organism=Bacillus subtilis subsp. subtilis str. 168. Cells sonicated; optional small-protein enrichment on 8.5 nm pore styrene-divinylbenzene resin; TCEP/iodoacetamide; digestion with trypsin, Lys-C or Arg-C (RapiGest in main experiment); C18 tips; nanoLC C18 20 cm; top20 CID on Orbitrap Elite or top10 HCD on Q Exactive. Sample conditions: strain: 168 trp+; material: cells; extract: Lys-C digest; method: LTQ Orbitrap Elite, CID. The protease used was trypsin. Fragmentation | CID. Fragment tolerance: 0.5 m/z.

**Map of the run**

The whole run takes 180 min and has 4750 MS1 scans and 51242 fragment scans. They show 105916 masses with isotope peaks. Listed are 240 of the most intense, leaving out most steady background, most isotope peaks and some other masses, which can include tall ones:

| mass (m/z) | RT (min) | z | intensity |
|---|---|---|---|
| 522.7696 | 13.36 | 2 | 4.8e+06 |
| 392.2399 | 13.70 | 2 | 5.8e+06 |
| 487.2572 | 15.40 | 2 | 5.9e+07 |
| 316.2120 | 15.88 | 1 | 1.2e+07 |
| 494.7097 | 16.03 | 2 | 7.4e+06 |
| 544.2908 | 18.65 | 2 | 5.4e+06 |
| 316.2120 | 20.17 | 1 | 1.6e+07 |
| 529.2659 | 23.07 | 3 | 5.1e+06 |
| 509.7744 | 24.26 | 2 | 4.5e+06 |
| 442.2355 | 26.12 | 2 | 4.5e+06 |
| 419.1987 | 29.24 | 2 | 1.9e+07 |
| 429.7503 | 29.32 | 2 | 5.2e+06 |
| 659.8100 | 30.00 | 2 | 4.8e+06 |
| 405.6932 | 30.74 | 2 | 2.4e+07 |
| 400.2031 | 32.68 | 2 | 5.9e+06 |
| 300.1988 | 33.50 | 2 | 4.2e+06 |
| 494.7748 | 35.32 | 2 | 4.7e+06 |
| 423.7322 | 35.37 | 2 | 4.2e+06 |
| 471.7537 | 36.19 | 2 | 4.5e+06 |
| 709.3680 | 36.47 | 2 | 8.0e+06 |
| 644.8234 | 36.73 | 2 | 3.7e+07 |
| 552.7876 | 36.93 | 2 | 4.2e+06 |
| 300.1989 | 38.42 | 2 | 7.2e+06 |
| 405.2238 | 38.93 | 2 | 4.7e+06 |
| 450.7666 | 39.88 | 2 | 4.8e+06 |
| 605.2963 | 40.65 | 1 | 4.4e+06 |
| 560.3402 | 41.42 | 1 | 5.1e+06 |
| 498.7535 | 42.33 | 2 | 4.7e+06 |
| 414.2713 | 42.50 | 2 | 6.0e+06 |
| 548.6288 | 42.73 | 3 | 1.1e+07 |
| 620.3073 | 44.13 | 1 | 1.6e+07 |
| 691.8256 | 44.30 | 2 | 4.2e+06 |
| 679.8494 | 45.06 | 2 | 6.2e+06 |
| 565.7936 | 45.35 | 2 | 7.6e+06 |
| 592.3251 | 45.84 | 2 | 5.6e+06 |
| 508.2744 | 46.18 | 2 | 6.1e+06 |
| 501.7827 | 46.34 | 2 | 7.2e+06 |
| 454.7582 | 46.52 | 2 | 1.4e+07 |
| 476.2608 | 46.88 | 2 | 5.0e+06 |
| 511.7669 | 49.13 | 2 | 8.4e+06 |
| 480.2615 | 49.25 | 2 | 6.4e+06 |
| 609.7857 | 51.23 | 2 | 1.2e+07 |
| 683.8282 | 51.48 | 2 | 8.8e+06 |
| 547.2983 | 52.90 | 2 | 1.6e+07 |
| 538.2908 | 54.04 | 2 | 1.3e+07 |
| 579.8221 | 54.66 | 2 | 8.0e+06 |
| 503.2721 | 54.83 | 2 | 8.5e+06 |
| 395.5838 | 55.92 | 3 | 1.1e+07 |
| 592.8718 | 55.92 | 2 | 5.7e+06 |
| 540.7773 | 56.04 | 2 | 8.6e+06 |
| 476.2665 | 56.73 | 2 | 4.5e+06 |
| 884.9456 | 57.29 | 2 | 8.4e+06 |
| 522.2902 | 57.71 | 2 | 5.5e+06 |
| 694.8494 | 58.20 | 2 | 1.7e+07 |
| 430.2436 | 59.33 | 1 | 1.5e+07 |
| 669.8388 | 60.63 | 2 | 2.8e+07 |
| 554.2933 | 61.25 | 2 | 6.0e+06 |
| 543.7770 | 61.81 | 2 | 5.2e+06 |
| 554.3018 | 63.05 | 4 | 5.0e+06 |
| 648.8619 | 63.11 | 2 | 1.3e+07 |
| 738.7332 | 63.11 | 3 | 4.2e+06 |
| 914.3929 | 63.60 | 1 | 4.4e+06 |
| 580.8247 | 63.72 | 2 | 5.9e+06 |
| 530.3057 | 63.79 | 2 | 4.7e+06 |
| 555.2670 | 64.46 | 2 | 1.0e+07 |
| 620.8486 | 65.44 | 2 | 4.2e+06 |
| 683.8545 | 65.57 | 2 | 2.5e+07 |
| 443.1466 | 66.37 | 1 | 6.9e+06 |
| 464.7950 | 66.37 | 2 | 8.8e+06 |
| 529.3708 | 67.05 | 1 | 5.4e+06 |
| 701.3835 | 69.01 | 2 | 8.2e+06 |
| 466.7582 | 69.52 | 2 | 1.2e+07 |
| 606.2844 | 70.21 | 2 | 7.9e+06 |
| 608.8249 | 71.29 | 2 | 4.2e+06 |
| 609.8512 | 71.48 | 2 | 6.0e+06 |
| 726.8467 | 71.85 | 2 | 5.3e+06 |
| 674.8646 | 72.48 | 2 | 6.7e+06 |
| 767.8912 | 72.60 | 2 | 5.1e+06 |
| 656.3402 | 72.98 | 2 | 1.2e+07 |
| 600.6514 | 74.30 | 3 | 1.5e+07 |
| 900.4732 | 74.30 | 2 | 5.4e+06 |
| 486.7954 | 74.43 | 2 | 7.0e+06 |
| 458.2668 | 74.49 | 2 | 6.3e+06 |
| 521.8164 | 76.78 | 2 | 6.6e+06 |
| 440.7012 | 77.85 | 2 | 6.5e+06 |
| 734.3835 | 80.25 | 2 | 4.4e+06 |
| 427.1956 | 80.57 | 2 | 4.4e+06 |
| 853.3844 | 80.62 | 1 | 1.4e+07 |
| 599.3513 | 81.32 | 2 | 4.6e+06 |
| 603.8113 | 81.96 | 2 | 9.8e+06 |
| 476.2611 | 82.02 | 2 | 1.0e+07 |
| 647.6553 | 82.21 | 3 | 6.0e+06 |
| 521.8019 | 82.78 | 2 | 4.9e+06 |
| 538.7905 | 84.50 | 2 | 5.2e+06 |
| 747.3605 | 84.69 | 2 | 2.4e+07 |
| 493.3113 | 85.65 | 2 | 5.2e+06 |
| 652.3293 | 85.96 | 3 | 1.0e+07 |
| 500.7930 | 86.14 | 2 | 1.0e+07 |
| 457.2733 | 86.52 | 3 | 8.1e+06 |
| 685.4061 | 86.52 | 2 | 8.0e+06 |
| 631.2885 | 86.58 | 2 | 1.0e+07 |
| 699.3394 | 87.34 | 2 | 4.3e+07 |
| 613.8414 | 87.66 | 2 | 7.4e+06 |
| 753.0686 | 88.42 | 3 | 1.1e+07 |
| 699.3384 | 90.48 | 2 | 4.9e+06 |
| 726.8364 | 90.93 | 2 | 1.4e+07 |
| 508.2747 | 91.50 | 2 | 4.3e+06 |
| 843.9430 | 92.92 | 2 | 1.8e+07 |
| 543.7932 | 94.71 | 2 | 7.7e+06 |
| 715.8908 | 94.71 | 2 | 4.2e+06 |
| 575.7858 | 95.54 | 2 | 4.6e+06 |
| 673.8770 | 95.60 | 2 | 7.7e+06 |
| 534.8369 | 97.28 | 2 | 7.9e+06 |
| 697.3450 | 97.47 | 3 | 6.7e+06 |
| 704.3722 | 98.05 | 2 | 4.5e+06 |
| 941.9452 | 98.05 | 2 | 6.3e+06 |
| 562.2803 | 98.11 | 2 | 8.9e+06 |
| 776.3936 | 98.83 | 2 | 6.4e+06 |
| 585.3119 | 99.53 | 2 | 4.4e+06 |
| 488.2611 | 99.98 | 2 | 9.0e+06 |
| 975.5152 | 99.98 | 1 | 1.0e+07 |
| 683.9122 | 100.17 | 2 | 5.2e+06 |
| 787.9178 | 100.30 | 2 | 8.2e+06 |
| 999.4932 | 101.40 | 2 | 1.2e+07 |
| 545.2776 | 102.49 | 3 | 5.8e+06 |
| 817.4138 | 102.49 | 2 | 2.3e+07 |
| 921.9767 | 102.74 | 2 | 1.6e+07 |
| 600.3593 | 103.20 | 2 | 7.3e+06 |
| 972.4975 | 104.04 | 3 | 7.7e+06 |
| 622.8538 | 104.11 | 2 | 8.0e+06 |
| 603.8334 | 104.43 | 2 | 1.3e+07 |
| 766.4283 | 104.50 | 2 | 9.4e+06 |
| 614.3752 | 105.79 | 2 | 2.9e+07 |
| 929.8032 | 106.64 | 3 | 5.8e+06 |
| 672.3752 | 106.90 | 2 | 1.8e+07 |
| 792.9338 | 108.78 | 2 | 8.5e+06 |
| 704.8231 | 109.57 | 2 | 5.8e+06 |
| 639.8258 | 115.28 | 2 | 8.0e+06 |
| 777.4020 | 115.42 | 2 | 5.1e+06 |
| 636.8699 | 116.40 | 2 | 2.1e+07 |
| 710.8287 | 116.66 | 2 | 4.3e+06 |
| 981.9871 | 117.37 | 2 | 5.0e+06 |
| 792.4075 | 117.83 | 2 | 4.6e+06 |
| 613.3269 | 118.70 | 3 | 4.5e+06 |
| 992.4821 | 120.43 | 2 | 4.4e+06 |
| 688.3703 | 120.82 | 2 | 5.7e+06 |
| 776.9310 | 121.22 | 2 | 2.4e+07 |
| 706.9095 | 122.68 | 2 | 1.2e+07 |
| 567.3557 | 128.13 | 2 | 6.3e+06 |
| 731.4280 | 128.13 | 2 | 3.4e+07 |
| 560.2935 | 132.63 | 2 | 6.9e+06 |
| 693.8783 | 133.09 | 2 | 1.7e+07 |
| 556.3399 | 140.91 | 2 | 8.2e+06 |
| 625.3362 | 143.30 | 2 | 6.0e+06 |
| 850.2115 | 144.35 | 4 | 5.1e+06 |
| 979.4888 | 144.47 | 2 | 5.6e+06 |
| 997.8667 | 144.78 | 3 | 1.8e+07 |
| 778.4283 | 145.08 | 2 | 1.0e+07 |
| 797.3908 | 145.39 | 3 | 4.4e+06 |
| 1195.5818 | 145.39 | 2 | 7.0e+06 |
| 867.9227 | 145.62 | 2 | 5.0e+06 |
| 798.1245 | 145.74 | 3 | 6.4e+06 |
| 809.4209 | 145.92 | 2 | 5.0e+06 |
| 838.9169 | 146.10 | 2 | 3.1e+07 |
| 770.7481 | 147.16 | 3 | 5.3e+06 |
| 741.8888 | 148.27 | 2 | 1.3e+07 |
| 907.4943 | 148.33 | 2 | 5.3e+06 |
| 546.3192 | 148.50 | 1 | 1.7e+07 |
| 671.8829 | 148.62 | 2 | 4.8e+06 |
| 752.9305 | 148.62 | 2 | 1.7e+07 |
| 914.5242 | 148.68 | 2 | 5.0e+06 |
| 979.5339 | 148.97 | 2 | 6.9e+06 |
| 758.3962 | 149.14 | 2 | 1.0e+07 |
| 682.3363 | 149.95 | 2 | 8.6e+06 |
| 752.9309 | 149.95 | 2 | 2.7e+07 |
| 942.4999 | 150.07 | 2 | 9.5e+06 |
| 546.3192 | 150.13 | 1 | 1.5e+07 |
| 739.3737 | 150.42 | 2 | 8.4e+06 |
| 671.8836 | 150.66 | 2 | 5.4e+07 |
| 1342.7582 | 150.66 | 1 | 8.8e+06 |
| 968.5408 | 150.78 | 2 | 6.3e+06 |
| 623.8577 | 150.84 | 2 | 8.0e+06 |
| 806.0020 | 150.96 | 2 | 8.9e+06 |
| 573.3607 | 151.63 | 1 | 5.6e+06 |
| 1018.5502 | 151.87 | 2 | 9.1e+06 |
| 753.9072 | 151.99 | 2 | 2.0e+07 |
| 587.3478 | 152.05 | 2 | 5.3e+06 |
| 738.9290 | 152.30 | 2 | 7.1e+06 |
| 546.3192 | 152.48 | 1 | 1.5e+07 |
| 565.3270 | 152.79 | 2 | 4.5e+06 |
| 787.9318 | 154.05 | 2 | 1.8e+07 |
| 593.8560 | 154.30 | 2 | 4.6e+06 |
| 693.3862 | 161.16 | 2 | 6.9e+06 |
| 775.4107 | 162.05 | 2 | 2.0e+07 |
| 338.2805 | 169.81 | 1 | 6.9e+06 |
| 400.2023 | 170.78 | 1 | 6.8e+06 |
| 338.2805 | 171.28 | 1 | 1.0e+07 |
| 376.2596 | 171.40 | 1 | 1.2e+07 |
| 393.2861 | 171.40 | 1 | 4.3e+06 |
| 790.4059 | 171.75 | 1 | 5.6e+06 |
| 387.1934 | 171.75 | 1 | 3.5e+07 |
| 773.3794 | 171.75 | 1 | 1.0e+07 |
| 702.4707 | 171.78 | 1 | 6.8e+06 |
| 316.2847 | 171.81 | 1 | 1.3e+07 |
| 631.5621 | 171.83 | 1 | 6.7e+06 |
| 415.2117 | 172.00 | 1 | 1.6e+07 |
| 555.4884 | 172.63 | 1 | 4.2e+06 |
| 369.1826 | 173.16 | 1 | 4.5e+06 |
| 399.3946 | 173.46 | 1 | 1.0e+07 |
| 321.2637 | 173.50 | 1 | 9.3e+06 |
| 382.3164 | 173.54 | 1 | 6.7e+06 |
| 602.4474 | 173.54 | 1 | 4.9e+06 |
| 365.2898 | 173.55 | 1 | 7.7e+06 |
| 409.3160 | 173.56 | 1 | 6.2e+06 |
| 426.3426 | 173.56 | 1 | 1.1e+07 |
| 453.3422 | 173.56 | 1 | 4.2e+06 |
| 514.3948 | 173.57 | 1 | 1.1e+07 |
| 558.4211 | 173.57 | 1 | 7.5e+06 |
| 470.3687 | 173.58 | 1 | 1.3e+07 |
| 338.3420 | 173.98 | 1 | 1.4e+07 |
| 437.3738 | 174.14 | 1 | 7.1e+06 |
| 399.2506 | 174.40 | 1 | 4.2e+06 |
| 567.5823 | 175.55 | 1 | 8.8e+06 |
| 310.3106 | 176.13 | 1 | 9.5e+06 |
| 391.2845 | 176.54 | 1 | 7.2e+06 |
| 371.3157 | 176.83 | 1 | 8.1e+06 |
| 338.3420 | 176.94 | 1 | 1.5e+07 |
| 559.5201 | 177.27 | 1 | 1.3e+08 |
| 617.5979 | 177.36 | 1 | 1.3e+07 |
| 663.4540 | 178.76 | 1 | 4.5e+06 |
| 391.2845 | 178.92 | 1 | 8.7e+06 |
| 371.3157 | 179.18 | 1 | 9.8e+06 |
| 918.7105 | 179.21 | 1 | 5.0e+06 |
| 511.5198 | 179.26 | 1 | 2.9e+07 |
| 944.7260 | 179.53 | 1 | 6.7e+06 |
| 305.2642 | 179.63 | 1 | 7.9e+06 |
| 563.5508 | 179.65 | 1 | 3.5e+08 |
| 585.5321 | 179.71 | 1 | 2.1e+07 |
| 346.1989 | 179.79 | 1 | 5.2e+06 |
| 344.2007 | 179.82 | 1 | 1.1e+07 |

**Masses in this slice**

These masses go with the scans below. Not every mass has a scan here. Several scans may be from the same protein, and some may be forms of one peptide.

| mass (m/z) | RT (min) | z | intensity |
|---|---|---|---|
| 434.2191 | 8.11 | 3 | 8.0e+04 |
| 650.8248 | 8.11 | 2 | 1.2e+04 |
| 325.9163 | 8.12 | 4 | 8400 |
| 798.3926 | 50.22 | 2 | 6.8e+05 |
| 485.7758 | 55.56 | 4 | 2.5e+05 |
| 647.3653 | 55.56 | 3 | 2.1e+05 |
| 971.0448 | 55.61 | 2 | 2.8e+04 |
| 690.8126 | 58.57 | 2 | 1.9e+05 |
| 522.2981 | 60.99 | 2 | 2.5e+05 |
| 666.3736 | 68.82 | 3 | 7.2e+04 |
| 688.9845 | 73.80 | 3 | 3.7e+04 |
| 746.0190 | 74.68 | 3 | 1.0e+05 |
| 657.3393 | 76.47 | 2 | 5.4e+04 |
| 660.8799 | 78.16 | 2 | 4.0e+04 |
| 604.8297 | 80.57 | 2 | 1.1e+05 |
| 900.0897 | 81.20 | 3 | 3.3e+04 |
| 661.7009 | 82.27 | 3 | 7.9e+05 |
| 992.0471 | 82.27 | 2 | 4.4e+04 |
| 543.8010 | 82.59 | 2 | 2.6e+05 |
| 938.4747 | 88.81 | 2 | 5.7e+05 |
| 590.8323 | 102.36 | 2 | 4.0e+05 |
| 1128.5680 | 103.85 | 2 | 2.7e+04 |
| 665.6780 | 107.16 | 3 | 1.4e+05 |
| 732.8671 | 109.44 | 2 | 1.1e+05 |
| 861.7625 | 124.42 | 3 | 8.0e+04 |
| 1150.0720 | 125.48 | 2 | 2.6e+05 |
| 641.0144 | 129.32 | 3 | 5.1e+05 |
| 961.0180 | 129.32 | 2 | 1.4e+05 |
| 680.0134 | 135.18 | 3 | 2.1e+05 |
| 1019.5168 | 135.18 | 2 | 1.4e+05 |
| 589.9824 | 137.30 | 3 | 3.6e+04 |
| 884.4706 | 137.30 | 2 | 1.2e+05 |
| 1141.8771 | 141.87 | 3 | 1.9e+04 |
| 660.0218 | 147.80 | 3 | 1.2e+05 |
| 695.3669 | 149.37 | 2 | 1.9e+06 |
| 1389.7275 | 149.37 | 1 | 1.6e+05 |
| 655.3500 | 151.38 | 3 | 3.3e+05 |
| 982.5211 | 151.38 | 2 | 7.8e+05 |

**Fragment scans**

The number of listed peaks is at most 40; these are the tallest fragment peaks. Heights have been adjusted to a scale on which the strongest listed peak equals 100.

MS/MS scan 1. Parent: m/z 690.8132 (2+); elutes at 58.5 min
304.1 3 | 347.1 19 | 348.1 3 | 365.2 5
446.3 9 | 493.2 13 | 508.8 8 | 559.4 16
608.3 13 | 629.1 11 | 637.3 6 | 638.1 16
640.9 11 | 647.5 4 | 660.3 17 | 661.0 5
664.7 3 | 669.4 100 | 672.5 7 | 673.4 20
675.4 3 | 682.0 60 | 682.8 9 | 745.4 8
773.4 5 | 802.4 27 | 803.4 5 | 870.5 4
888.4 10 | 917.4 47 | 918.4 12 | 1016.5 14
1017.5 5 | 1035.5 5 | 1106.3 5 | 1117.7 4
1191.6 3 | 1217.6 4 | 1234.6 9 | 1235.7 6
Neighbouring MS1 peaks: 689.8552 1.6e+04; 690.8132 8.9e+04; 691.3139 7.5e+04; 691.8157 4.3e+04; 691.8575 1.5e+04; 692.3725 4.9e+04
Likeliest peptide: (+43.01)-GYTVDGHDFAQK, probability 0.85
Annotation:
347.1 → b3-H2O
365.2 → b3
446.3 → b4-H2O
493.2 → y4
508.8 → y9^2
559.4 → y10^2
608.3 → y5
640.9 → y11^2
682.0 → prec-H2O^2
773.4 → b7
802.4 → y7
803.4 → y7 13C
888.4 → b8
917.4 → y8
918.4 → y8 13C
1016.5 → y9
1035.5 → b9
1106.3 → b10
1117.7 → y10
1217.6 → b11-NH3
1234.6 → b11
1235.7 → b11 13C

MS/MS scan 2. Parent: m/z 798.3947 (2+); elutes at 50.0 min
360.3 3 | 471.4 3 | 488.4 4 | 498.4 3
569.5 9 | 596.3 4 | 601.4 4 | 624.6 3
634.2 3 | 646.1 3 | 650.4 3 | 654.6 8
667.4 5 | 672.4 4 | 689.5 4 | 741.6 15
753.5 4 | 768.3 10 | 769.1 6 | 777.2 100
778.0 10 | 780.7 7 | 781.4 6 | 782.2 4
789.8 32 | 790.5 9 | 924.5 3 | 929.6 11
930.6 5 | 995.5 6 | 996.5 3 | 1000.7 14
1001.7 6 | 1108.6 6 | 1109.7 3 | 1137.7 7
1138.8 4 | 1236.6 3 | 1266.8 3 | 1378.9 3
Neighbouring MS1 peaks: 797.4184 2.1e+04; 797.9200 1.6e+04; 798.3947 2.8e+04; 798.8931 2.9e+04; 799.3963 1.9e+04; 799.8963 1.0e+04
Likeliest peptide: (+43.01)-ASQEHAEQAIQAAAK, probability 0.85
Annotation:
360.3 → y4
471.4 → y5-NH3
488.4 → y5
569.5 → y11^2
596.3 → b5
601.4 → y6
634.2 → y12^2
650.4 → b6-NH3
654.6 → b12^2 or y7-H2O
667.4 → b6
672.4 → y7
741.6 → y14^2
789.8 → prec-H2O^2
924.5 → b8
929.6 → y9
930.6 → y9 13C
995.5 → b9
996.5 → b9 13C
1000.7 → y10
1001.7 → y10 13C
1108.6 → b10
1109.7 → b10 13C
1137.7 → y11
1138.8 → y11 13C
1236.6 → b11
1266.8 → y12
1378.9 → b13

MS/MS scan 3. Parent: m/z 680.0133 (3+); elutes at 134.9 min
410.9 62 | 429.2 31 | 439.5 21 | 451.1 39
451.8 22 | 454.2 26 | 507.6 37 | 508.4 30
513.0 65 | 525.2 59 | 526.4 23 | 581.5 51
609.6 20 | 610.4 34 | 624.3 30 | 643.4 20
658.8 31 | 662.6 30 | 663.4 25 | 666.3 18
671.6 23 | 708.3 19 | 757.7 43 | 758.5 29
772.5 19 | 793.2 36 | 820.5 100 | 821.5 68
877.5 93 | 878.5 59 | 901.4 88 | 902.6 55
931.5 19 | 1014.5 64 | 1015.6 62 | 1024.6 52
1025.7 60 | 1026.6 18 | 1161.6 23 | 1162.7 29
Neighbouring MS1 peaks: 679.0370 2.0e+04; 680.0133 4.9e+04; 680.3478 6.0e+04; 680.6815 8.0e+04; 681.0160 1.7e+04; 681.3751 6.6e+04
Likeliest peptide: (+43.01)-ARLMQEEIFGPVVAFC(+57.02)K, probability 0.65
Annotation:
410.9 → y7^2
439.5 → y8^2
454.2 → y3
507.6 → b8^2
513.0 → y9^2
525.2 → y4
581.5 → b9^2
609.6 → b10^2
624.3 → y5
643.4 → b5
658.8 → b11^2
708.3 → b12^2
757.7 → b13^2
772.5 → b6
793.2 → b14^2
820.5 → y7
821.5 → y7 13C
877.5 → y8
878.5 → y8 13C
901.4 → b7
902.6 → b7 13C
1014.5 → b8
1024.6 → y9
1161.6 → b9

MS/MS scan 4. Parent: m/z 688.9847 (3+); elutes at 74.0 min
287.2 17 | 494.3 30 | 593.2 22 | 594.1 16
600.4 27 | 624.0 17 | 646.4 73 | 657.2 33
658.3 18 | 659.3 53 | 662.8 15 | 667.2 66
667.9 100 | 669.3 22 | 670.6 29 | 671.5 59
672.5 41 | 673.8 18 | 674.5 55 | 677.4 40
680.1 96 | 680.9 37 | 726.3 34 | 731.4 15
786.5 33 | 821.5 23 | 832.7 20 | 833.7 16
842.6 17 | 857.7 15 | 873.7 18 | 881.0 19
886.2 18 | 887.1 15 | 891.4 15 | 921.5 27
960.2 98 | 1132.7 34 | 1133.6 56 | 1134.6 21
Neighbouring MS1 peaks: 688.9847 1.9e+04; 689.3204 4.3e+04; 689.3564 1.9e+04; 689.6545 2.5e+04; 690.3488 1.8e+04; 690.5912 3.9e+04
Likeliest peptide: HEPFTNFQDQNNVEAFK, probability 0.99
Annotation:
494.3 → y4
593.2 → y5
670.6 → y11^2
680.1 → b11^2
726.3 → b6
786.5 → b13^2
821.5 → y7
886.2 → b15^2
960.2 → b16^2

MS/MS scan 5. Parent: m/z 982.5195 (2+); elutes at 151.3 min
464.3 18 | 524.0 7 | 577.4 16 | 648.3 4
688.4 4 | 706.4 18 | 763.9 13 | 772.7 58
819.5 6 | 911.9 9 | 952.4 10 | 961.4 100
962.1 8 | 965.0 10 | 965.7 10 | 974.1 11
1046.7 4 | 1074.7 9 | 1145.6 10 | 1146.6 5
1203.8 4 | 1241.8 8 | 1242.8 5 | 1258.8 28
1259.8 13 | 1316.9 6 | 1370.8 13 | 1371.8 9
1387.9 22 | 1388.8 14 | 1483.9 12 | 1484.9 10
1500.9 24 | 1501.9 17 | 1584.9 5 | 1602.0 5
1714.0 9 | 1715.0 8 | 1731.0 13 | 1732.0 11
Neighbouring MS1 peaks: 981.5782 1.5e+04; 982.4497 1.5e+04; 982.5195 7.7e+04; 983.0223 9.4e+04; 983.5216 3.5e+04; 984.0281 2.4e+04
Likeliest peptide: (+43.01)-VYDQVLERVIEITESK, probability 0.85
Annotation:
464.3 → y4
524.0 → b8^2
577.4 → y5
648.3 → b5
688.4 → y6-H2O
706.4 → y6
772.7 → y13^2
819.5 → y7
911.9 → y15^2
1046.7 → b8
1074.7 → y9
1145.6 → b9
1146.6 → b9 13C
1203.8 → y10
1241.8 → b10-NH3
1242.8 → b10-NH3 13C
1258.8 → b10
1259.8 → b10 13C
1316.9 → y11
1370.8 → b11-NH3
1371.8 → b11-NH3 13C
1387.9 → b11
1388.8 → b11 13C
1483.9 → b12-NH3
1484.9 → b12-NH3 13C
1500.9 → b12
1501.9 → b12 13C
1584.9 → b13-NH3
1602.0 → b13
1714.0 → b14-NH3
1715.0 → b14-NH3 13C
1731.0 → b14
1732.0 → b14 13C

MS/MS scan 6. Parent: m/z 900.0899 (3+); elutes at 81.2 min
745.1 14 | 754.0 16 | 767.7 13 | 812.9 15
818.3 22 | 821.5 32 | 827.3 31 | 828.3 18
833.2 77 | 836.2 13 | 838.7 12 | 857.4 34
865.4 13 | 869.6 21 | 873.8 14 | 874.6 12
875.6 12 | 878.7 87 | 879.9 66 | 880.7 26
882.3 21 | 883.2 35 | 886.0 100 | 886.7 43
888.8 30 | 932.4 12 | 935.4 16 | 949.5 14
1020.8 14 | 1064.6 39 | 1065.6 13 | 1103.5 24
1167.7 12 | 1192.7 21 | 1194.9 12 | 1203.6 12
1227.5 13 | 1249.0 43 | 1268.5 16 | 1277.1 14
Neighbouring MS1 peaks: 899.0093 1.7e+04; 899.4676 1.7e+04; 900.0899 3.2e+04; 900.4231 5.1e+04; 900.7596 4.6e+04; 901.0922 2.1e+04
Likeliest peptide: no peptide assigned

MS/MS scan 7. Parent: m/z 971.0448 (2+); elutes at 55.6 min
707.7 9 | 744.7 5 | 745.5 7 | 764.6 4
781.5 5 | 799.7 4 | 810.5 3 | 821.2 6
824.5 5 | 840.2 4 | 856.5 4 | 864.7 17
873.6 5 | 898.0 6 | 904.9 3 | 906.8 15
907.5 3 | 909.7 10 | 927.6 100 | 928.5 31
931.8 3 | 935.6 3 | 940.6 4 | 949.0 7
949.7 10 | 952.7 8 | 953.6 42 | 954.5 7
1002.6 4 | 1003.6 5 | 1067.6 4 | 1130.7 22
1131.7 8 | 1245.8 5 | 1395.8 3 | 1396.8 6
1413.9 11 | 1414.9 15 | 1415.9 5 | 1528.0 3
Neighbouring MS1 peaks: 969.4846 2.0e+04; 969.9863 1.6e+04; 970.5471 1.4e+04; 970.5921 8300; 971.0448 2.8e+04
Likeliest peptide: IVSINPADKEEVVGRVSK as its M+1 isotope, probability 0.99
Annotation:
707.7 → y13^2
744.7 → y7
764.6 → y14^2
810.5 → b8
821.2 → y15^2
856.5 → y8-NH3
864.7 → y16^2
873.6 → y8
1002.6 → y9
1067.6 → b10
1130.7 → y10
1131.7 → y10 13C
1245.8 → y11
1395.8 → y13-H2O
1396.8 → y13-NH3
1413.9 → y13
1528.0 → y14

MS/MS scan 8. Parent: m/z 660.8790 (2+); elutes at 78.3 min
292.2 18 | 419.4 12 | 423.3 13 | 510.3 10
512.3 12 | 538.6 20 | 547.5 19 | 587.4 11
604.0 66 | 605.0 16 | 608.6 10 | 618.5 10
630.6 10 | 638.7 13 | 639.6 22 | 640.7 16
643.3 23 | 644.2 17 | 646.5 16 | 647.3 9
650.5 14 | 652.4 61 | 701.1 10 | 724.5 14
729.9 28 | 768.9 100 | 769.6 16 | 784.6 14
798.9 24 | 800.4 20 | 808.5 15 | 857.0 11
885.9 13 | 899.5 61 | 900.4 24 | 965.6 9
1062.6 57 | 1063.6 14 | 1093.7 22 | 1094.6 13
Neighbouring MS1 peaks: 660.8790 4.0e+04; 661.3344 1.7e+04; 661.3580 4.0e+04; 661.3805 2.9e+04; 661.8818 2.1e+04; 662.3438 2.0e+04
Likeliest peptide: NIQQITLTVYK, probability 0.65
Annotation:
292.2 → y2-H2O
419.4 → y7^2
510.3 → y4
547.5 → y9^2
604.0 → y10^2
724.5 → y6
965.6 → y8
1093.7 → y9
1094.6 → y9 13C

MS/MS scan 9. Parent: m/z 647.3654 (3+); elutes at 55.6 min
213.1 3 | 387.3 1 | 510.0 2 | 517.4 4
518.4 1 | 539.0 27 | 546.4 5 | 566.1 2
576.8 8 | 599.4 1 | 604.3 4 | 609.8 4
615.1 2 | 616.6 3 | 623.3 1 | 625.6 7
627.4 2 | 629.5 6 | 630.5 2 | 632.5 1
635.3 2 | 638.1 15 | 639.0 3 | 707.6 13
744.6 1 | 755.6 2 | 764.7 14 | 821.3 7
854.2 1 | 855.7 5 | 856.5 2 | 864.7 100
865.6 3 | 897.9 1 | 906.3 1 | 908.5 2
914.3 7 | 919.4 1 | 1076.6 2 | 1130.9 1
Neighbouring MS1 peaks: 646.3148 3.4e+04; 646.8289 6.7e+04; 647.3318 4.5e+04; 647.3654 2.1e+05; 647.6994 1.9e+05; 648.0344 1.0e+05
Likeliest peptide: IVSINPADKEEVVGRVSK, probability 0.99
Annotation:
213.1 → b2
546.4 → y5
566.1 → y10^2
576.8 → y16^3
609.8 → y17^3
707.6 → y13^2
764.7 → y14^2
821.3 → y15^2
864.7 → y16^2
914.3 → y17^2

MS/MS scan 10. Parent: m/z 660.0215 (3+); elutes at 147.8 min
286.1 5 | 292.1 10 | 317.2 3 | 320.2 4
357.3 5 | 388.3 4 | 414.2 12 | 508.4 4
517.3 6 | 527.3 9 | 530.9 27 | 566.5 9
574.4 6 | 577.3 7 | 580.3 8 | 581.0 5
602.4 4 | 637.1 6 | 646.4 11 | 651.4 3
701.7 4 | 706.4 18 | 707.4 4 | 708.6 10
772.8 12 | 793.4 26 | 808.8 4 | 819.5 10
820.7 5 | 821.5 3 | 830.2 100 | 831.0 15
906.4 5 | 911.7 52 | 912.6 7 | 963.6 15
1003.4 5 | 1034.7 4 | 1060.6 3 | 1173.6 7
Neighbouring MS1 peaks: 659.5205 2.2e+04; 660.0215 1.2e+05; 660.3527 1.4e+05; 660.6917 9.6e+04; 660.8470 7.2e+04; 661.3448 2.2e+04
Compared with scan 5, the neutral mass is about 14.02 Da heavier. Recurring here: that scan's y5, y6, y7, y13^2 and y15^2. Moved by the same mass, divided by the ion's charge: that scan's b8 to 1060.6, b8^2 to 530.9.
Likeliest peptide: (+57.02)-VYDQVLERVIEITESK, probability 0.80
Annotation:
292.1 → a2
320.2 → b2
530.9 → b8^2
577.3 → y5
580.3 → b9^2
637.1 → b10^2
701.7 → b11^2
706.4 → y6
707.4 → y6 13C
708.6 → y12^2
772.8 → y13^2
808.8 → b13^2
819.5 → y7
820.7 → y7 13C
830.2 → y14^2
911.7 → y15^2
1060.6 → b8

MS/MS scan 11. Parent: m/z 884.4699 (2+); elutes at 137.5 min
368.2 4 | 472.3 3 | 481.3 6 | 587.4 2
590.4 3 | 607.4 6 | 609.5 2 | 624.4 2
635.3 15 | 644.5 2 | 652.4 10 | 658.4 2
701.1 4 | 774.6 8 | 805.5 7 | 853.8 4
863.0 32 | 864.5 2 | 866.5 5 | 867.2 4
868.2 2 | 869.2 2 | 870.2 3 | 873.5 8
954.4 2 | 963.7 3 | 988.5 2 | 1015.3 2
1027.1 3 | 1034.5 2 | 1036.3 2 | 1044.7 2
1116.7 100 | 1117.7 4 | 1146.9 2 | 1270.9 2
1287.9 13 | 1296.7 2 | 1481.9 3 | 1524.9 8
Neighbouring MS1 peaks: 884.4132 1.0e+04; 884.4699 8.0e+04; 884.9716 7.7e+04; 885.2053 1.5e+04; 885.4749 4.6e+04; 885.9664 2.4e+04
Likeliest peptide: GYFIK(+43.01)PTIFADLDPK, probability 0.90
Annotation:
368.2 → b3
472.3 → y4
481.3 → b4
587.4 → y5
624.4 → a5
635.3 → b5-NH3
644.5 → y11^2
652.4 → b5
658.4 → y6
701.1 → y12^2
774.6 → y13^2
805.5 → y7
963.7 → b8
1116.7 → y10
1117.7 → y10 13C
1287.9 → y11
1296.7 → b11
1524.9 → b13

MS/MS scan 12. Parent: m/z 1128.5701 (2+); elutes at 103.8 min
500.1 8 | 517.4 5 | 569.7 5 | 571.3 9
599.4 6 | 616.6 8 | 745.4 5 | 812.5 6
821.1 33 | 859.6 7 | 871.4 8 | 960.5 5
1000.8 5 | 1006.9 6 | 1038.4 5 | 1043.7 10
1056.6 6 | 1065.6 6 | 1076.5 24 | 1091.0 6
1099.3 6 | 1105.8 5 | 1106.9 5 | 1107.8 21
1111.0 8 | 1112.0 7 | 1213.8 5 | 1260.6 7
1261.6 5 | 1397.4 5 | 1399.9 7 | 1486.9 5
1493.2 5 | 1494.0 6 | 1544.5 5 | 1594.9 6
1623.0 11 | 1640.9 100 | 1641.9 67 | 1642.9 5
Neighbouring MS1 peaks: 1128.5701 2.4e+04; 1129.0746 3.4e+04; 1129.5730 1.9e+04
Likeliest peptide: GVVNFVPGSGAEVGDYLVDHPK, probability 0.90
Annotation:
517.4 → b5
599.4 → b6-NH3
616.6 → b6
821.1 → y16^2
1043.7 → y9
1213.8 → b13
1399.9 → y13
1486.9 → y14
1623.0 → y16-H2O
1640.9 → y16
1641.9 → y16 13C

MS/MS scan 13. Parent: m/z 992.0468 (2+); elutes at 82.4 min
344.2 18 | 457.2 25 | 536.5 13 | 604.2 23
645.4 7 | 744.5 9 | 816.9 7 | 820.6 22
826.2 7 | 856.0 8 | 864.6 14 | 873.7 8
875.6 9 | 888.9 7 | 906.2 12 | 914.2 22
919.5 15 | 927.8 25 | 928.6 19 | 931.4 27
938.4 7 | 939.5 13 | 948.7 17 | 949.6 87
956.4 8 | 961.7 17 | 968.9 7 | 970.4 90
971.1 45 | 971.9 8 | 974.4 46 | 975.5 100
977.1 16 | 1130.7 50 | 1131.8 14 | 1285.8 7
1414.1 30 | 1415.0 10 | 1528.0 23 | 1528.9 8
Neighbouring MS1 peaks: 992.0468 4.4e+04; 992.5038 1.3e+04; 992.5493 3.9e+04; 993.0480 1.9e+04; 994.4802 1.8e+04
Likeliest peptide: (+43.01)-IVSINPADKEEVVGRVSK, probability 0.85
Annotation:
645.4 → y6
744.5 → y7
826.2 → b15^2
864.6 → y16^2
873.7 → y8
875.6 → b16^2
914.2 → y17^2
1130.7 → y10
1131.8 → y10 13C
1414.1 → y13
1415.0 → y13 13C
1528.0 → y14
1528.9 → y14 13C

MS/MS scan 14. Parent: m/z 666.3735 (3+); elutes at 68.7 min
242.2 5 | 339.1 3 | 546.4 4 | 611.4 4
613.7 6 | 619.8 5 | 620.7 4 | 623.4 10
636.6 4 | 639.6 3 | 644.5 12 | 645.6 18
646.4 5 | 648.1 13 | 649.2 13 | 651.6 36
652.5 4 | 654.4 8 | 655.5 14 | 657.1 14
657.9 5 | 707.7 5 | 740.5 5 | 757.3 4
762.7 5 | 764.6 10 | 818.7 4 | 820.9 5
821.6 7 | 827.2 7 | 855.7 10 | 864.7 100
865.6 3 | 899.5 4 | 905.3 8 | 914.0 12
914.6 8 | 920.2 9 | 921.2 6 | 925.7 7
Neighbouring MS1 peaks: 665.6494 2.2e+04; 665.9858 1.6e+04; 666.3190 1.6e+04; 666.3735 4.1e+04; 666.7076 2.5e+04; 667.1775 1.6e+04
Against scan 9, the neutral mass is about 57.02 Da heavier. Recurring here: that scan's y5, y14^2, y15^2, y16^2 and y17^2.
Likeliest peptide: (+57.02)-IVSINPADKEEVVGRVSK, probability 0.85
Annotation:
242.2 → a2
546.4 → y5
623.4 → y11^2
645.6 → y6
646.4 → y6 13C
764.6 → y14^2
820.9 → y15^2
855.7 → y16-H2O^2 or y8-H2O
864.7 → y16^2
914.0 → y17^2

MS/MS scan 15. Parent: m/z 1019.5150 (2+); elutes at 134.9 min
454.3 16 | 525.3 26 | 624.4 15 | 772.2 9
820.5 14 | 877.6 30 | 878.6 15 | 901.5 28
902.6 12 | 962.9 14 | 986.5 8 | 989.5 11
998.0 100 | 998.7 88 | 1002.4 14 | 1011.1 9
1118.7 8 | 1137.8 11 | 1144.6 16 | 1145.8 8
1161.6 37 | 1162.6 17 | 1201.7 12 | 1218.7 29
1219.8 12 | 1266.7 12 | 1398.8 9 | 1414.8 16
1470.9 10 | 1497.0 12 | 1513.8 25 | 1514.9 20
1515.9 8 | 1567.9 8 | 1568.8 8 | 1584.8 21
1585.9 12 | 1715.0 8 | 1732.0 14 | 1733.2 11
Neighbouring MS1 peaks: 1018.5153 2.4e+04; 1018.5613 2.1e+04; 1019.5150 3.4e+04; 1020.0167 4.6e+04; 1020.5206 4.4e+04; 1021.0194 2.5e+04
Likeliest peptide: (+43.01)-ARLMQEEIFGPVVAFC(+57.02)K, probability 0.75
Annotation:
454.3 → y3
525.3 → y4
624.4 → y5
820.5 → y7
877.6 → y8
878.6 → y8 13C
901.5 → b7
902.6 → b7 13C
962.9 → y16^2
986.5 → a8
1137.8 → y10
1144.6 → b9-NH3
1145.8 → b9-NH3 13C
1161.6 → b9
1162.6 → b9 13C
1201.7 → b10-NH3
1218.7 → b10
1219.8 → b10 13C
1266.7 → y11
1414.8 → b12
1513.8 → b13
1514.9 → b13 13C
1567.9 → b14-NH3
1568.8 → b14-NH3 13C
1584.8 → b14
1585.9 → b14 13C
1715.0 → b15-NH3
1732.0 → b15
1733.2 → b15 13C

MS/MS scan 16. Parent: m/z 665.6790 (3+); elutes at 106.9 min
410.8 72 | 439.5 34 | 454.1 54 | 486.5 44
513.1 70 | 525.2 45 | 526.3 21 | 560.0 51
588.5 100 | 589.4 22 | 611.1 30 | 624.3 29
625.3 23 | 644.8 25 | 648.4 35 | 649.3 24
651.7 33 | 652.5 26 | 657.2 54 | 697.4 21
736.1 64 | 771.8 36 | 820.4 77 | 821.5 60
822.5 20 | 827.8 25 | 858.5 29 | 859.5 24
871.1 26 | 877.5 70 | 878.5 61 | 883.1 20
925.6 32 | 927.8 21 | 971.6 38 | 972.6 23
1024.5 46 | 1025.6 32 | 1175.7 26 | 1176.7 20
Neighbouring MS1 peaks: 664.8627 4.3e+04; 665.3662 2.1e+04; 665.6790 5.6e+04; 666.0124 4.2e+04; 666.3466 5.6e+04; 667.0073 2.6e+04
Likeliest peptide: ARLMQEEIFGPVVAFC(+57.02)K, probability 0.99
Annotation:
410.8 → y7^2
439.5 → y8^2
454.1 → y3
486.5 → b8^2
513.1 → y9^2
525.2 → y4
560.0 → b9^2
588.5 → b10^2
624.3 → y5
736.1 → b13^2
771.8 → b14^2
820.4 → y7
827.8 → y14^2
858.5 → b7
877.5 → y8
971.6 → b8
972.6 → b8 13C
1024.5 → y9
1025.6 → y9 13C
1175.7 → b10
1176.7 → b10 13C

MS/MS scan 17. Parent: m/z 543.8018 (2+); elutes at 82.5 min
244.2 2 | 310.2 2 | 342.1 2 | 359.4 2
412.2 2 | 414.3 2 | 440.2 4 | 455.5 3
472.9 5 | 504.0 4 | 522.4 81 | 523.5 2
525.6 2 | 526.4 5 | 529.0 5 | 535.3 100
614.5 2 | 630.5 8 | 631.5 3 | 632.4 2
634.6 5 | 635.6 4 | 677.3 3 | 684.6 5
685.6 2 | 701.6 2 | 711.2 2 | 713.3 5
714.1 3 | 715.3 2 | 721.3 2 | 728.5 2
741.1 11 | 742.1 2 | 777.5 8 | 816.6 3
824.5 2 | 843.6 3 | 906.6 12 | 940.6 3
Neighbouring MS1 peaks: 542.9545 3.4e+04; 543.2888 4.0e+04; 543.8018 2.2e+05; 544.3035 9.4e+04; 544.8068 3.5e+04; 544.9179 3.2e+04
Likeliest peptide: (+43.01)-HEFSALLVK, probability 0.90
Annotation:
310.2 → b2
359.4 → y3
455.5 → y4-NH3
535.3 → prec-H2O^2
630.5 → y6
631.5 → y6 13C
728.5 → b6
777.5 → y7
906.6 → y8
940.6 → b8

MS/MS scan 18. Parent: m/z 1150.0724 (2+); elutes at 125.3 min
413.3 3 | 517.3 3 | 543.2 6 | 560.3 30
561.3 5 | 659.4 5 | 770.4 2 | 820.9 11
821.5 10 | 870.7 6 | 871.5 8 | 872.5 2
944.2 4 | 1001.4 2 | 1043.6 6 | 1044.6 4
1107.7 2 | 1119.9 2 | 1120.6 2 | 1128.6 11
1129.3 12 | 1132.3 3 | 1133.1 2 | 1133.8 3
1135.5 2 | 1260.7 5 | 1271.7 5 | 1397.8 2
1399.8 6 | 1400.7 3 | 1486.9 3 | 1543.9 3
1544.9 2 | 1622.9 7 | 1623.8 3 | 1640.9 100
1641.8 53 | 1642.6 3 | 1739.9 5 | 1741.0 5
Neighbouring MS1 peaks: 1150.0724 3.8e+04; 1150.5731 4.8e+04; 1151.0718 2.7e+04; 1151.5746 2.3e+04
Likeliest peptide: (+43.01)-GVVNFVPGSGAEVGDYLVDHPK, probability 0.35
Annotation:
413.3 → b4
543.2 → b5-NH3
560.3 → b5
561.3 → b5 13C
659.4 → b6
820.9 → y16^2
870.7 → y17^2
871.5 → y7
944.2 → y18^2
1043.6 → y9
1044.6 → y9 13C
1271.7 → y11
1399.8 → y13
1400.7 → y13 13C
1486.9 → y14
1543.9 → y15
1544.9 → y15 13C
1622.9 → y16-H2O
1640.9 → y16
1641.8 → y16 13C
1739.9 → y17
1741.0 → y17 13C

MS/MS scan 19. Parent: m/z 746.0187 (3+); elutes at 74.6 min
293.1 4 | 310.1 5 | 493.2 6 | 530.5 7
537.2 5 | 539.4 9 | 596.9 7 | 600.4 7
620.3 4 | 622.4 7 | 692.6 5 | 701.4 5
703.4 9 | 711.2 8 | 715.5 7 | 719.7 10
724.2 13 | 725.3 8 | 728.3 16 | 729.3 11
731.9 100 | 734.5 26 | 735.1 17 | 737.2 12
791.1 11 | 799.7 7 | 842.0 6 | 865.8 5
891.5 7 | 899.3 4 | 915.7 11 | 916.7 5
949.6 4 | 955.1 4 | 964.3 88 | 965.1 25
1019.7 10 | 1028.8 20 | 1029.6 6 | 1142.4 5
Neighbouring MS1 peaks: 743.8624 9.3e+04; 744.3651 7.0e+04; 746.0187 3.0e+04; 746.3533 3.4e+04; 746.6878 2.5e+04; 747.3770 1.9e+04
Likeliest peptide: (+43.01)-HEPFTNFQDQNNVEAFKK, probability 0.85
Annotation:
310.1 → b2
493.2 → y4
539.4 → y9^2
596.9 → y10^2
622.4 → y5
701.4 → b11^2
703.4 → y6-H2O
734.5 → y12^2
842.0 → y14^2
915.7 → y15^2
949.6 → y8
955.1 → y16-H2O^2
964.3 → y16^2
1019.7 → y17-H2O^2
1028.8 → y17^2

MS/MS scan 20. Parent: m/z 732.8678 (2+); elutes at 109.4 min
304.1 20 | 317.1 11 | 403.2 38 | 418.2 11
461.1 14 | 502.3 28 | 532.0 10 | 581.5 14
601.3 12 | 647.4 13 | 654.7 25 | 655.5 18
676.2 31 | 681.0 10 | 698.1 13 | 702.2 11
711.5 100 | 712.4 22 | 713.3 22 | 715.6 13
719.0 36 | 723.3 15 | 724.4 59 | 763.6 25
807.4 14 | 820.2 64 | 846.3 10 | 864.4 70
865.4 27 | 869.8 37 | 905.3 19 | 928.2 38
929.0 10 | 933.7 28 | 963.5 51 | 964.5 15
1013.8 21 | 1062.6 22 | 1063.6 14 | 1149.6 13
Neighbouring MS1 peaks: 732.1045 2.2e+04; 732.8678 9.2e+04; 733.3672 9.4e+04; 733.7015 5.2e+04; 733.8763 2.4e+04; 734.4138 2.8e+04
Likeliest peptide: (+43.01)-LFVVVGC(+57.02)GGDRDK, probability 0.85
Annotation:
304.1 → b2
403.2 → b3
418.2 → y3
502.3 → b4
532.0 → y10^2
581.5 → y11^2
601.3 → b5
647.4 → y6
807.4 → y7
846.3 → y8-H2O
864.4 → y8
865.4 → y8 13C
963.5 → y9
964.5 → y9 13C
1062.6 → y10
1063.6 → y10 13C

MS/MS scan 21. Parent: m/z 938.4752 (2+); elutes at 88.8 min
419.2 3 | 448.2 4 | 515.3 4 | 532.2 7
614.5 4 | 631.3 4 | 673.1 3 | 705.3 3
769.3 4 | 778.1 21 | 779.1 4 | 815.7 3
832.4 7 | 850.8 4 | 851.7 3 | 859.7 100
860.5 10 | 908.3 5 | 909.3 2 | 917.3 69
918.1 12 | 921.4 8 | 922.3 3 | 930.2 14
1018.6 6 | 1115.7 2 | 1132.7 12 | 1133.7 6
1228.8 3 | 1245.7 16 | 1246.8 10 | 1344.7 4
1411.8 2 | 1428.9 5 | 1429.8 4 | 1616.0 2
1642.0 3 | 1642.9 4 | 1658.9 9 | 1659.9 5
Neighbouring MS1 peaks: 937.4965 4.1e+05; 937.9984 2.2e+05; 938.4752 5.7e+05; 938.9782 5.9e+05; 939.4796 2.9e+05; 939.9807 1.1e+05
Likeliest peptide: (+43.01)-DYPLVINGERVETEAK, probability 0.85
Annotation:
419.2 → b3
448.2 → y4
515.3 → b4-NH3
532.2 → b4
631.3 → b5
673.1 → y12^2
778.1 → y14^2
832.4 → y7
859.7 → y15^2
1018.6 → y9
1115.7 → y10-NH3
1132.7 → y10
1133.7 → y10 13C
1228.8 → y11-NH3
1245.7 → y11
1246.8 → y11 13C
1344.7 → y12
1411.8 → b12-NH3
1428.9 → b12
1429.8 → b12 13C
1642.0 → b14-NH3
1658.9 → b14
1659.9 → b14 13C

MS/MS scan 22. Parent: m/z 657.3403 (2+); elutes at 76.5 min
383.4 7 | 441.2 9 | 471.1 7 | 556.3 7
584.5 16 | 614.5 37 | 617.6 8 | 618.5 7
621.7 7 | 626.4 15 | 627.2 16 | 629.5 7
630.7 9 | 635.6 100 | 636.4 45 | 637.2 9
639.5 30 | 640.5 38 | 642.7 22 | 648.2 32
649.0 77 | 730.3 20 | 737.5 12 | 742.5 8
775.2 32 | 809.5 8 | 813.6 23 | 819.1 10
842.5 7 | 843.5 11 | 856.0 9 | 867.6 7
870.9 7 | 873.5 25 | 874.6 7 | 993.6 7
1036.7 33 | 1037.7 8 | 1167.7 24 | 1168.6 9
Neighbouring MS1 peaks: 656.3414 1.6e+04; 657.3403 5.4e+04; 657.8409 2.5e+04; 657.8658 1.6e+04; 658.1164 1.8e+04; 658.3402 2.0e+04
Likeliest peptide: (+43.01)-RTGLIGTMYMK, probability 0.45
Annotation:
441.2 → y3
471.1 → b4
556.3 → a5
584.5 → b5
648.2 → prec-H2O^2
730.3 → y6
742.5 → b7
843.5 → y7
873.5 → b8
874.6 → b8 13C
1036.7 → b9
1037.7 → b9 13C
1167.7 → b10
1168.6 → b10 13C

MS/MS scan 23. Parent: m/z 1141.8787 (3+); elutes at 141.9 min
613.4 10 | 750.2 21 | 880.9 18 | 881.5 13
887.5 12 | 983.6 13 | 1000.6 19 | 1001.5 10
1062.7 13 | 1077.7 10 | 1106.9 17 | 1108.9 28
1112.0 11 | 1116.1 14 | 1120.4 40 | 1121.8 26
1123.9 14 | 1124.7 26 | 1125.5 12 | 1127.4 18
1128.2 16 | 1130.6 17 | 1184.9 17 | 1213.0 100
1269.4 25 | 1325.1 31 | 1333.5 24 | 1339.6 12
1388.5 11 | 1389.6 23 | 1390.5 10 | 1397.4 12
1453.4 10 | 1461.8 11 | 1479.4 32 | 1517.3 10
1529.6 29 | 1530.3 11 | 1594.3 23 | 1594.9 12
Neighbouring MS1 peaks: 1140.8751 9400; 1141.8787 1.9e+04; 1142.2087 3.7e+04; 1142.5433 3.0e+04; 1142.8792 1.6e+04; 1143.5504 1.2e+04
Likeliest peptide: (+43.01)-GHETYQQIGNETFDFDDAEVAARAIVELNK, probability 0.35
Annotation:
613.4 → b5-H2O
750.2 → y14^2
880.9 → y16^2
887.5 → b7
1000.6 → b8
1001.5 → b8 13C
1062.7 → y19^2
1112.0 → b19-H2O^2
1127.4 → y20^2
1213.0 → y22^2
1269.4 → y23^2
1333.5 → y24^2
1397.4 → y25^2
1529.6 → y27^2

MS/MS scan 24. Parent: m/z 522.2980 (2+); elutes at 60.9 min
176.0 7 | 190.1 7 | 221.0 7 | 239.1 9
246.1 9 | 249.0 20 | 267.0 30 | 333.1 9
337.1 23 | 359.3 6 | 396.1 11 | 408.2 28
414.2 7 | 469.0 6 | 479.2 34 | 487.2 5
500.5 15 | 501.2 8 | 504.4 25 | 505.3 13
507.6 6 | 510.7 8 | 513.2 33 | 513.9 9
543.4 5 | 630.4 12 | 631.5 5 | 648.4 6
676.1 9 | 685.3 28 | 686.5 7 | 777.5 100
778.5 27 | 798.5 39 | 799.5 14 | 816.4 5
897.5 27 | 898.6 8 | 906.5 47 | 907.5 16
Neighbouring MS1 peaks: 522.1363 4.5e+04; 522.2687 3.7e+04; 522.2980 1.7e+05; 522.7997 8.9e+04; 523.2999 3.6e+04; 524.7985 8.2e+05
Against scan 17, this peptide measures about 43.01 Da lighter. Shared peaks include that scan's y3, y6, y7 and y8. Moved by the same mass: that scan's b2 to 267.0, b6 to 685.3, b8 to 897.5.
Likeliest peptide: HEFSALLVK, probability 0.99
Annotation:
239.1 → a2
246.1 → y2
249.0 → b2-H2O
267.0 → b2
359.3 → y3
396.1 → b3-H2O
414.2 → b3
501.2 → b4
513.2 → prec-H2O^2
543.4 → y5
630.4 → y6
631.5 → y6 13C
685.3 → b6
686.5 → b6 13C
777.5 → y7
778.5 → y7 13C
798.5 → b7
799.5 → b7 13C
897.5 → b8
898.6 → b8 13C
906.5 → y8
907.5 → y8 13C

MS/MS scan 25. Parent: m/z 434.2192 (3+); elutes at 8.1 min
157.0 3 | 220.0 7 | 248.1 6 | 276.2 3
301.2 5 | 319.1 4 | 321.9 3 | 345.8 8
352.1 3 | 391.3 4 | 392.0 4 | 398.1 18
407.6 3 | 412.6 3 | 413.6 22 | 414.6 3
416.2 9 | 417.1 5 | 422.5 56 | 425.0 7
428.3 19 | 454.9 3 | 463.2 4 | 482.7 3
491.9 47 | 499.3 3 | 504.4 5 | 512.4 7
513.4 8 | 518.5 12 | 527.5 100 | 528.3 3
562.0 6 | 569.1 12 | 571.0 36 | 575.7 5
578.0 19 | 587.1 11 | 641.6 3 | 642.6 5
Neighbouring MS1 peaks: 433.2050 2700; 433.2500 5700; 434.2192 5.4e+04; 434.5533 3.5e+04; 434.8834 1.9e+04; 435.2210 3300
Likeliest peptide: C(+57.02)SAGSRAVVHEK, probability 0.99
Annotation:
220.0 → a2
248.1 → b2
276.2 → y2
319.1 → b3
345.8 → b7^2
428.3 → prec-H2O^3
491.9 → y9^2
512.4 → y4
513.4 → b10^2
518.5 → y10-H2O^2
527.5 → y10^2
569.1 → b11-H2O^2
571.0 → y11^2
578.0 → b11^2

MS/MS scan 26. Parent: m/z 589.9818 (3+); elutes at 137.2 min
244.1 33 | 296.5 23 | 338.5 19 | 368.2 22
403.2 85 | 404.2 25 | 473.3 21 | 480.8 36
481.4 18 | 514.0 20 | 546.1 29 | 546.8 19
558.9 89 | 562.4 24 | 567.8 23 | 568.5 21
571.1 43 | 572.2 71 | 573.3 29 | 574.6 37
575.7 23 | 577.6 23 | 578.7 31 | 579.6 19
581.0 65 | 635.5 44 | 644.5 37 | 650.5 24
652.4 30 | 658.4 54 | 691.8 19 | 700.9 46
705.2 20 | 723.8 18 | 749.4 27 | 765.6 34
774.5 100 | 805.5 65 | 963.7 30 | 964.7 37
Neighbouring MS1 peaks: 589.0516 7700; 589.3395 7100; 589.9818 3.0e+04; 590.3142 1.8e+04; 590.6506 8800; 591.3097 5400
Same neutral mass as scan 11, at another charge and at about the same time. Shared peaks include scan 11's b4, b5, b8, y6, y7, y11^2, y12^2 and y13^2.
Likeliest peptide: GYFIK(+43.01)PTIFADLDPK, probability 0.90
Annotation:
244.1 → y2
368.2 → b3
403.2 → y7^2
473.3 → b8-H2O^2
481.4 → b4
546.8 → b9-H2O^2
558.9 → y10^2
571.1 → y14^3
644.5 → y11^2
652.4 → b5
658.4 → y6
700.9 → y12^2
749.4 → b6
774.5 → y13^2
805.5 → y7
963.7 → b8

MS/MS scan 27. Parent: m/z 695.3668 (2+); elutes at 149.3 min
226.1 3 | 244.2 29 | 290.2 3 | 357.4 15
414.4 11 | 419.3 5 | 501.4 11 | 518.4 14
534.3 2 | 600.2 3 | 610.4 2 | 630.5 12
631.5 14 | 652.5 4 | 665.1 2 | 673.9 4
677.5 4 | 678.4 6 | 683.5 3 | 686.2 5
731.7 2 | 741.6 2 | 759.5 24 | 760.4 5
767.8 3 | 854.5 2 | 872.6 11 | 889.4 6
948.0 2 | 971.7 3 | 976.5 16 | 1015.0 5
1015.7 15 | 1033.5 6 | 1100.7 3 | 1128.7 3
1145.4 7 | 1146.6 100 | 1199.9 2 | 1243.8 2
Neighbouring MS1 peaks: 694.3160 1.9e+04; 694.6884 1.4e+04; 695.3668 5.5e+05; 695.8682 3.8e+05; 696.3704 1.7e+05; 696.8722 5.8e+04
Likeliest peptide: (+43.01)-FVEVLEESGLPK, probability 0.90
Annotation:
226.1 → y2-H2O
244.2 → y2
290.2 → b2
357.4 → y3
414.4 → y4
419.3 → b3
501.4 → y5
518.4 → b4
600.2 → y11^2
630.5 → y6
631.5 → b5
741.6 → y7-H2O
759.5 → y7
854.5 → y8-H2O
872.6 → y8
889.4 → b7
971.7 → y9
976.5 → b8
1015.7 → b9-H2O
1033.5 → b9
1100.7 → y10
1128.7 → b10-H2O
1146.6 → b10
1243.8 → b11

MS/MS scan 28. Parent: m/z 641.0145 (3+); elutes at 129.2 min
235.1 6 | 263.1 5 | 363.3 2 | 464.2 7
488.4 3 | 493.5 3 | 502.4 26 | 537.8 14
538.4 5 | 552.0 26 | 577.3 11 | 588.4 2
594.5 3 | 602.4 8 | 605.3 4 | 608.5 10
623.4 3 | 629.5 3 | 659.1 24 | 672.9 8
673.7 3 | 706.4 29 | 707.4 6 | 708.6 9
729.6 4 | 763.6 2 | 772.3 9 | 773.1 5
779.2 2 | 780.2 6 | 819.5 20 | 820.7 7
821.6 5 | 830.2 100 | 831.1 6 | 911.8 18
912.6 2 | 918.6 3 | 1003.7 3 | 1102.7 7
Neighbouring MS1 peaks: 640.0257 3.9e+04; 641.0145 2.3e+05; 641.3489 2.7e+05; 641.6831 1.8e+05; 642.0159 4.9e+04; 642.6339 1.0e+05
Against scan 5, this peptide measures about 43.00 Da lighter. Recurring here: scan 5's y4, y5, y6, y7, y13^2 and y15^2. Shifted by that mass, divided by the ion's charge: scan 5's b5 to 605.3, b8 to 1003.7, b8^2 to 502.4, b9 to 1102.7.
Likeliest peptide: VYDQVLERVIEITESK, probability 0.99
Annotation:
235.1 → a2
263.1 → b2
363.3 → y3
464.2 → y4
502.4 → b8^2
537.8 → y9^2
552.0 → b9^2
577.3 → y5
602.4 → y10^2
605.3 → b5
608.5 → b10^2
659.1 → y11^2
672.9 → b11^2
706.4 → y6
707.4 → y6 13C
708.6 → y12^2
729.6 → b12^2
772.3 → y13^2
780.2 → b13^2
819.5 → y7
830.2 → y14^2
911.8 → y15^2
918.6 → y8
1003.7 → b8
1102.7 → b9

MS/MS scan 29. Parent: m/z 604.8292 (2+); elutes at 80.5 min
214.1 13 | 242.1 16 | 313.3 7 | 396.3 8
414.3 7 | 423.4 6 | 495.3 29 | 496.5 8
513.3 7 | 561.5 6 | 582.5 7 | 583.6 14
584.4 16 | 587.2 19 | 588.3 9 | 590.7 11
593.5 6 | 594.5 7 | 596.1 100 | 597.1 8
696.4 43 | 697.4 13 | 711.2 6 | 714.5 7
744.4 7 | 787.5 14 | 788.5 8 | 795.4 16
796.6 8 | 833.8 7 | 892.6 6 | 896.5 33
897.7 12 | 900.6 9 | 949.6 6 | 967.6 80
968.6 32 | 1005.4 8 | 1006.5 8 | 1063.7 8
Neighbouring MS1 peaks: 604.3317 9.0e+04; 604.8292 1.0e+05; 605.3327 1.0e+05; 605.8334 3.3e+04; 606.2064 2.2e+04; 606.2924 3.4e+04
Likeliest peptide: (+57.02)-ALATVSEYLGK, probability 0.60
Annotation:
214.1 → a2
242.1 → b2
313.3 → b3
396.3 → b4-H2O
414.3 → b4
495.3 → b5-H2O
496.5 → b5-H2O 13C
513.3 → b5
582.5 → b6-H2O
596.1 → prec-H2O^2
696.4 → y6
697.4 → y6 13C
711.2 → b7-H2O
795.4 → y7
796.6 → y7 13C
892.6 → b8
896.5 → y8
897.7 → y8 13C
949.6 → y9-H2O
967.6 → y9
968.6 → y9 13C
1005.4 → b9
1063.7 → y10-NH3

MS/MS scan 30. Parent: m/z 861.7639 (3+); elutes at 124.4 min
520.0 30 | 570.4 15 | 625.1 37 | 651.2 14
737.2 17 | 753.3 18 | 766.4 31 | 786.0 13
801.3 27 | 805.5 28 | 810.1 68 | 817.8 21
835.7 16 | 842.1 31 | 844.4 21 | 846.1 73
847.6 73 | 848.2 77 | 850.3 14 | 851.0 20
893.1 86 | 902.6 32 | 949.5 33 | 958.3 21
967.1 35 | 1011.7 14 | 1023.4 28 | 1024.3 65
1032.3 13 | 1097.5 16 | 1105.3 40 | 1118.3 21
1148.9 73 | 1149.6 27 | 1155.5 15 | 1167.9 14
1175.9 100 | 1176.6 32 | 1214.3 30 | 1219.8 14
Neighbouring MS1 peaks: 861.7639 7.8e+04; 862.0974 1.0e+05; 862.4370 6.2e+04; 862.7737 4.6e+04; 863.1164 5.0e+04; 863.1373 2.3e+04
Likeliest peptide: (+43.01)-IMSYIEIGKQEGRLVSGGTGDDSK, probability 0.90
Annotation:
625.1 → y13^2
651.2 → b5
737.2 → y21^3
753.3 → y15^2
810.1 → y23^3
817.8 → y16^2
846.1 → y17^2
902.6 → y18^2
967.1 → y19^2
1032.3 → b19^2
1105.3 → y21^2
1118.3 → b21^2
1148.9 → y22^2
1175.9 → b22^2
1214.3 → y23^2

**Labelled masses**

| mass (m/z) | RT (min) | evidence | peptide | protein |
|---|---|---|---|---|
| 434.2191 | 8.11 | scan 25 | C(+57.02)SAGSRAVVHEK | putC |
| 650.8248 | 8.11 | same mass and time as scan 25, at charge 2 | C(+57.02)SAGSRAVVHEK | putC |
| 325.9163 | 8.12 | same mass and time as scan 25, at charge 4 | C(+57.02)SAGSRAVVHEK | putC |
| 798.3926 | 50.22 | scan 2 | (+43.01)-ASQEHAEQAIQAAAK | putC |
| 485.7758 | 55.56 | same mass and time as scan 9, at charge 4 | IVSINPADKEEVVGRVSK | putC |
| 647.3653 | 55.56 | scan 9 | IVSINPADKEEVVGRVSK | putC |
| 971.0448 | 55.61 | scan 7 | IVSINPADKEEVVGRVSK as its M+1 isotope | putC |
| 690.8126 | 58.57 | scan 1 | (+43.01)-GYTVDGHDFAQK | murE |
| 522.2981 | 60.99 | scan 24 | HEFSALLVK | putC |
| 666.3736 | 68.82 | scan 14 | (+57.02)-IVSINPADKEEVVGRVSK | putC |
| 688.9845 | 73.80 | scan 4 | HEPFTNFQDQNNVEAFK | putC |
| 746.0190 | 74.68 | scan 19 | (+43.01)-HEPFTNFQDQNNVEAFKK | putC |
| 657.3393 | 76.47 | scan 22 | (+43.01)-RTGLIGTMYMK (only a guess) | murE, if the peptide is right |
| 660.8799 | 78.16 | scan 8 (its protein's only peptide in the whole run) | NIQQITLTVYK (uncertain) | cutJ, if the peptide is right (rests on one peptide) |
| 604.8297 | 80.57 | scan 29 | (+57.02)-ALATVSEYLGK (uncertain) | putC, if the peptide is right |
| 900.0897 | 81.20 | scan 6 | unassigned | - |
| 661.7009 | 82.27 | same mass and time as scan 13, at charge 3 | (+43.01)-IVSINPADKEEVVGRVSK | putC |
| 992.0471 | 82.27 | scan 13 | (+43.01)-IVSINPADKEEVVGRVSK | putC |
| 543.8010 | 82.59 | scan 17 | (+43.01)-HEFSALLVK | putC |
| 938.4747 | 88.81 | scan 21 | (+43.01)-DYPLVINGERVETEAK | putC |
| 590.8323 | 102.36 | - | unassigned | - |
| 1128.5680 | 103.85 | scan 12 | GVVNFVPGSGAEVGDYLVDHPK | putC |
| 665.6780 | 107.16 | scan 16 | ARLMQEEIFGPVVAFC(+57.02)K | putC |
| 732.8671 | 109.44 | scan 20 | (+43.01)-LFVVVGC(+57.02)GGDRDK | murE |
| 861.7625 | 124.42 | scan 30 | (+43.01)-IMSYIEIGKQEGRLVSGGTGDDSK | putC |
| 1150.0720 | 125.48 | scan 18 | (+43.01)-GVVNFVPGSGAEVGDYLVDHPK (only a guess) | putC, if the peptide is right |
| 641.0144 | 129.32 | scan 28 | VYDQVLERVIEITESK | putC |
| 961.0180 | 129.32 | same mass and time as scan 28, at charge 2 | VYDQVLERVIEITESK | putC |
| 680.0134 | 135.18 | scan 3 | (+43.01)-ARLMQEEIFGPVVAFC(+57.02)K (uncertain) | putC, if the peptide is right |
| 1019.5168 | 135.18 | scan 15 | (+43.01)-ARLMQEEIFGPVVAFC(+57.02)K (uncertain) | putC, if the peptide is right |
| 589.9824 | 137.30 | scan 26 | GYFIK(+43.01)PTIFADLDPK | putC |
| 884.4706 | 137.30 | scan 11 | GYFIK(+43.01)PTIFADLDPK | putC |
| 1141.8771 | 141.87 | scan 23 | (+43.01)-GHETYQQIGNETFDFDDAEVAARAIVELNK (only a guess) | murE, if the peptide is right |
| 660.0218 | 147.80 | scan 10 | (+57.02)-VYDQVLERVIEITESK (uncertain) | putC, if the peptide is right |
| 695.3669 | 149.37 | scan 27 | (+43.01)-FVEVLEESGLPK | putC |
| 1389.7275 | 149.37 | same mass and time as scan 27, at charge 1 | (+43.01)-FVEVLEESGLPK | putC |
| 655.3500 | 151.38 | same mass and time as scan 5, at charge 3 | (+43.01)-VYDQVLERVIEITESK | putC |
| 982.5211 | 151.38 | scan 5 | (+43.01)-VYDQVLERVIEITESK | putC |

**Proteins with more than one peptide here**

- Scans 1 and 20: 2 peptides of UDP-N-acetylmuramoyl-L-alanyl-D-glutamate--2,6-diaminopimelate ligase (murE, Q03523). These scans cover residues 45-56 and 374-386 of its 494 residues. Scans 22 and 23 may belong here too.
- Scans 2, 4, 5, 7, 9, 11, 12, 13, 14, 16, 17, 19, 21, 24, 25, 26, 27, 28 and 30: 13 peptides of 1-pyrroline-5-carboxylate dehydrogenase 2 (putC, P94391). These scans cover residues 7-24, 36-84, 113-121, 217-250, 320-347 and 371-426 of its 515 residues. Scans 3, 10, 15, 18 and 29 may belong here too.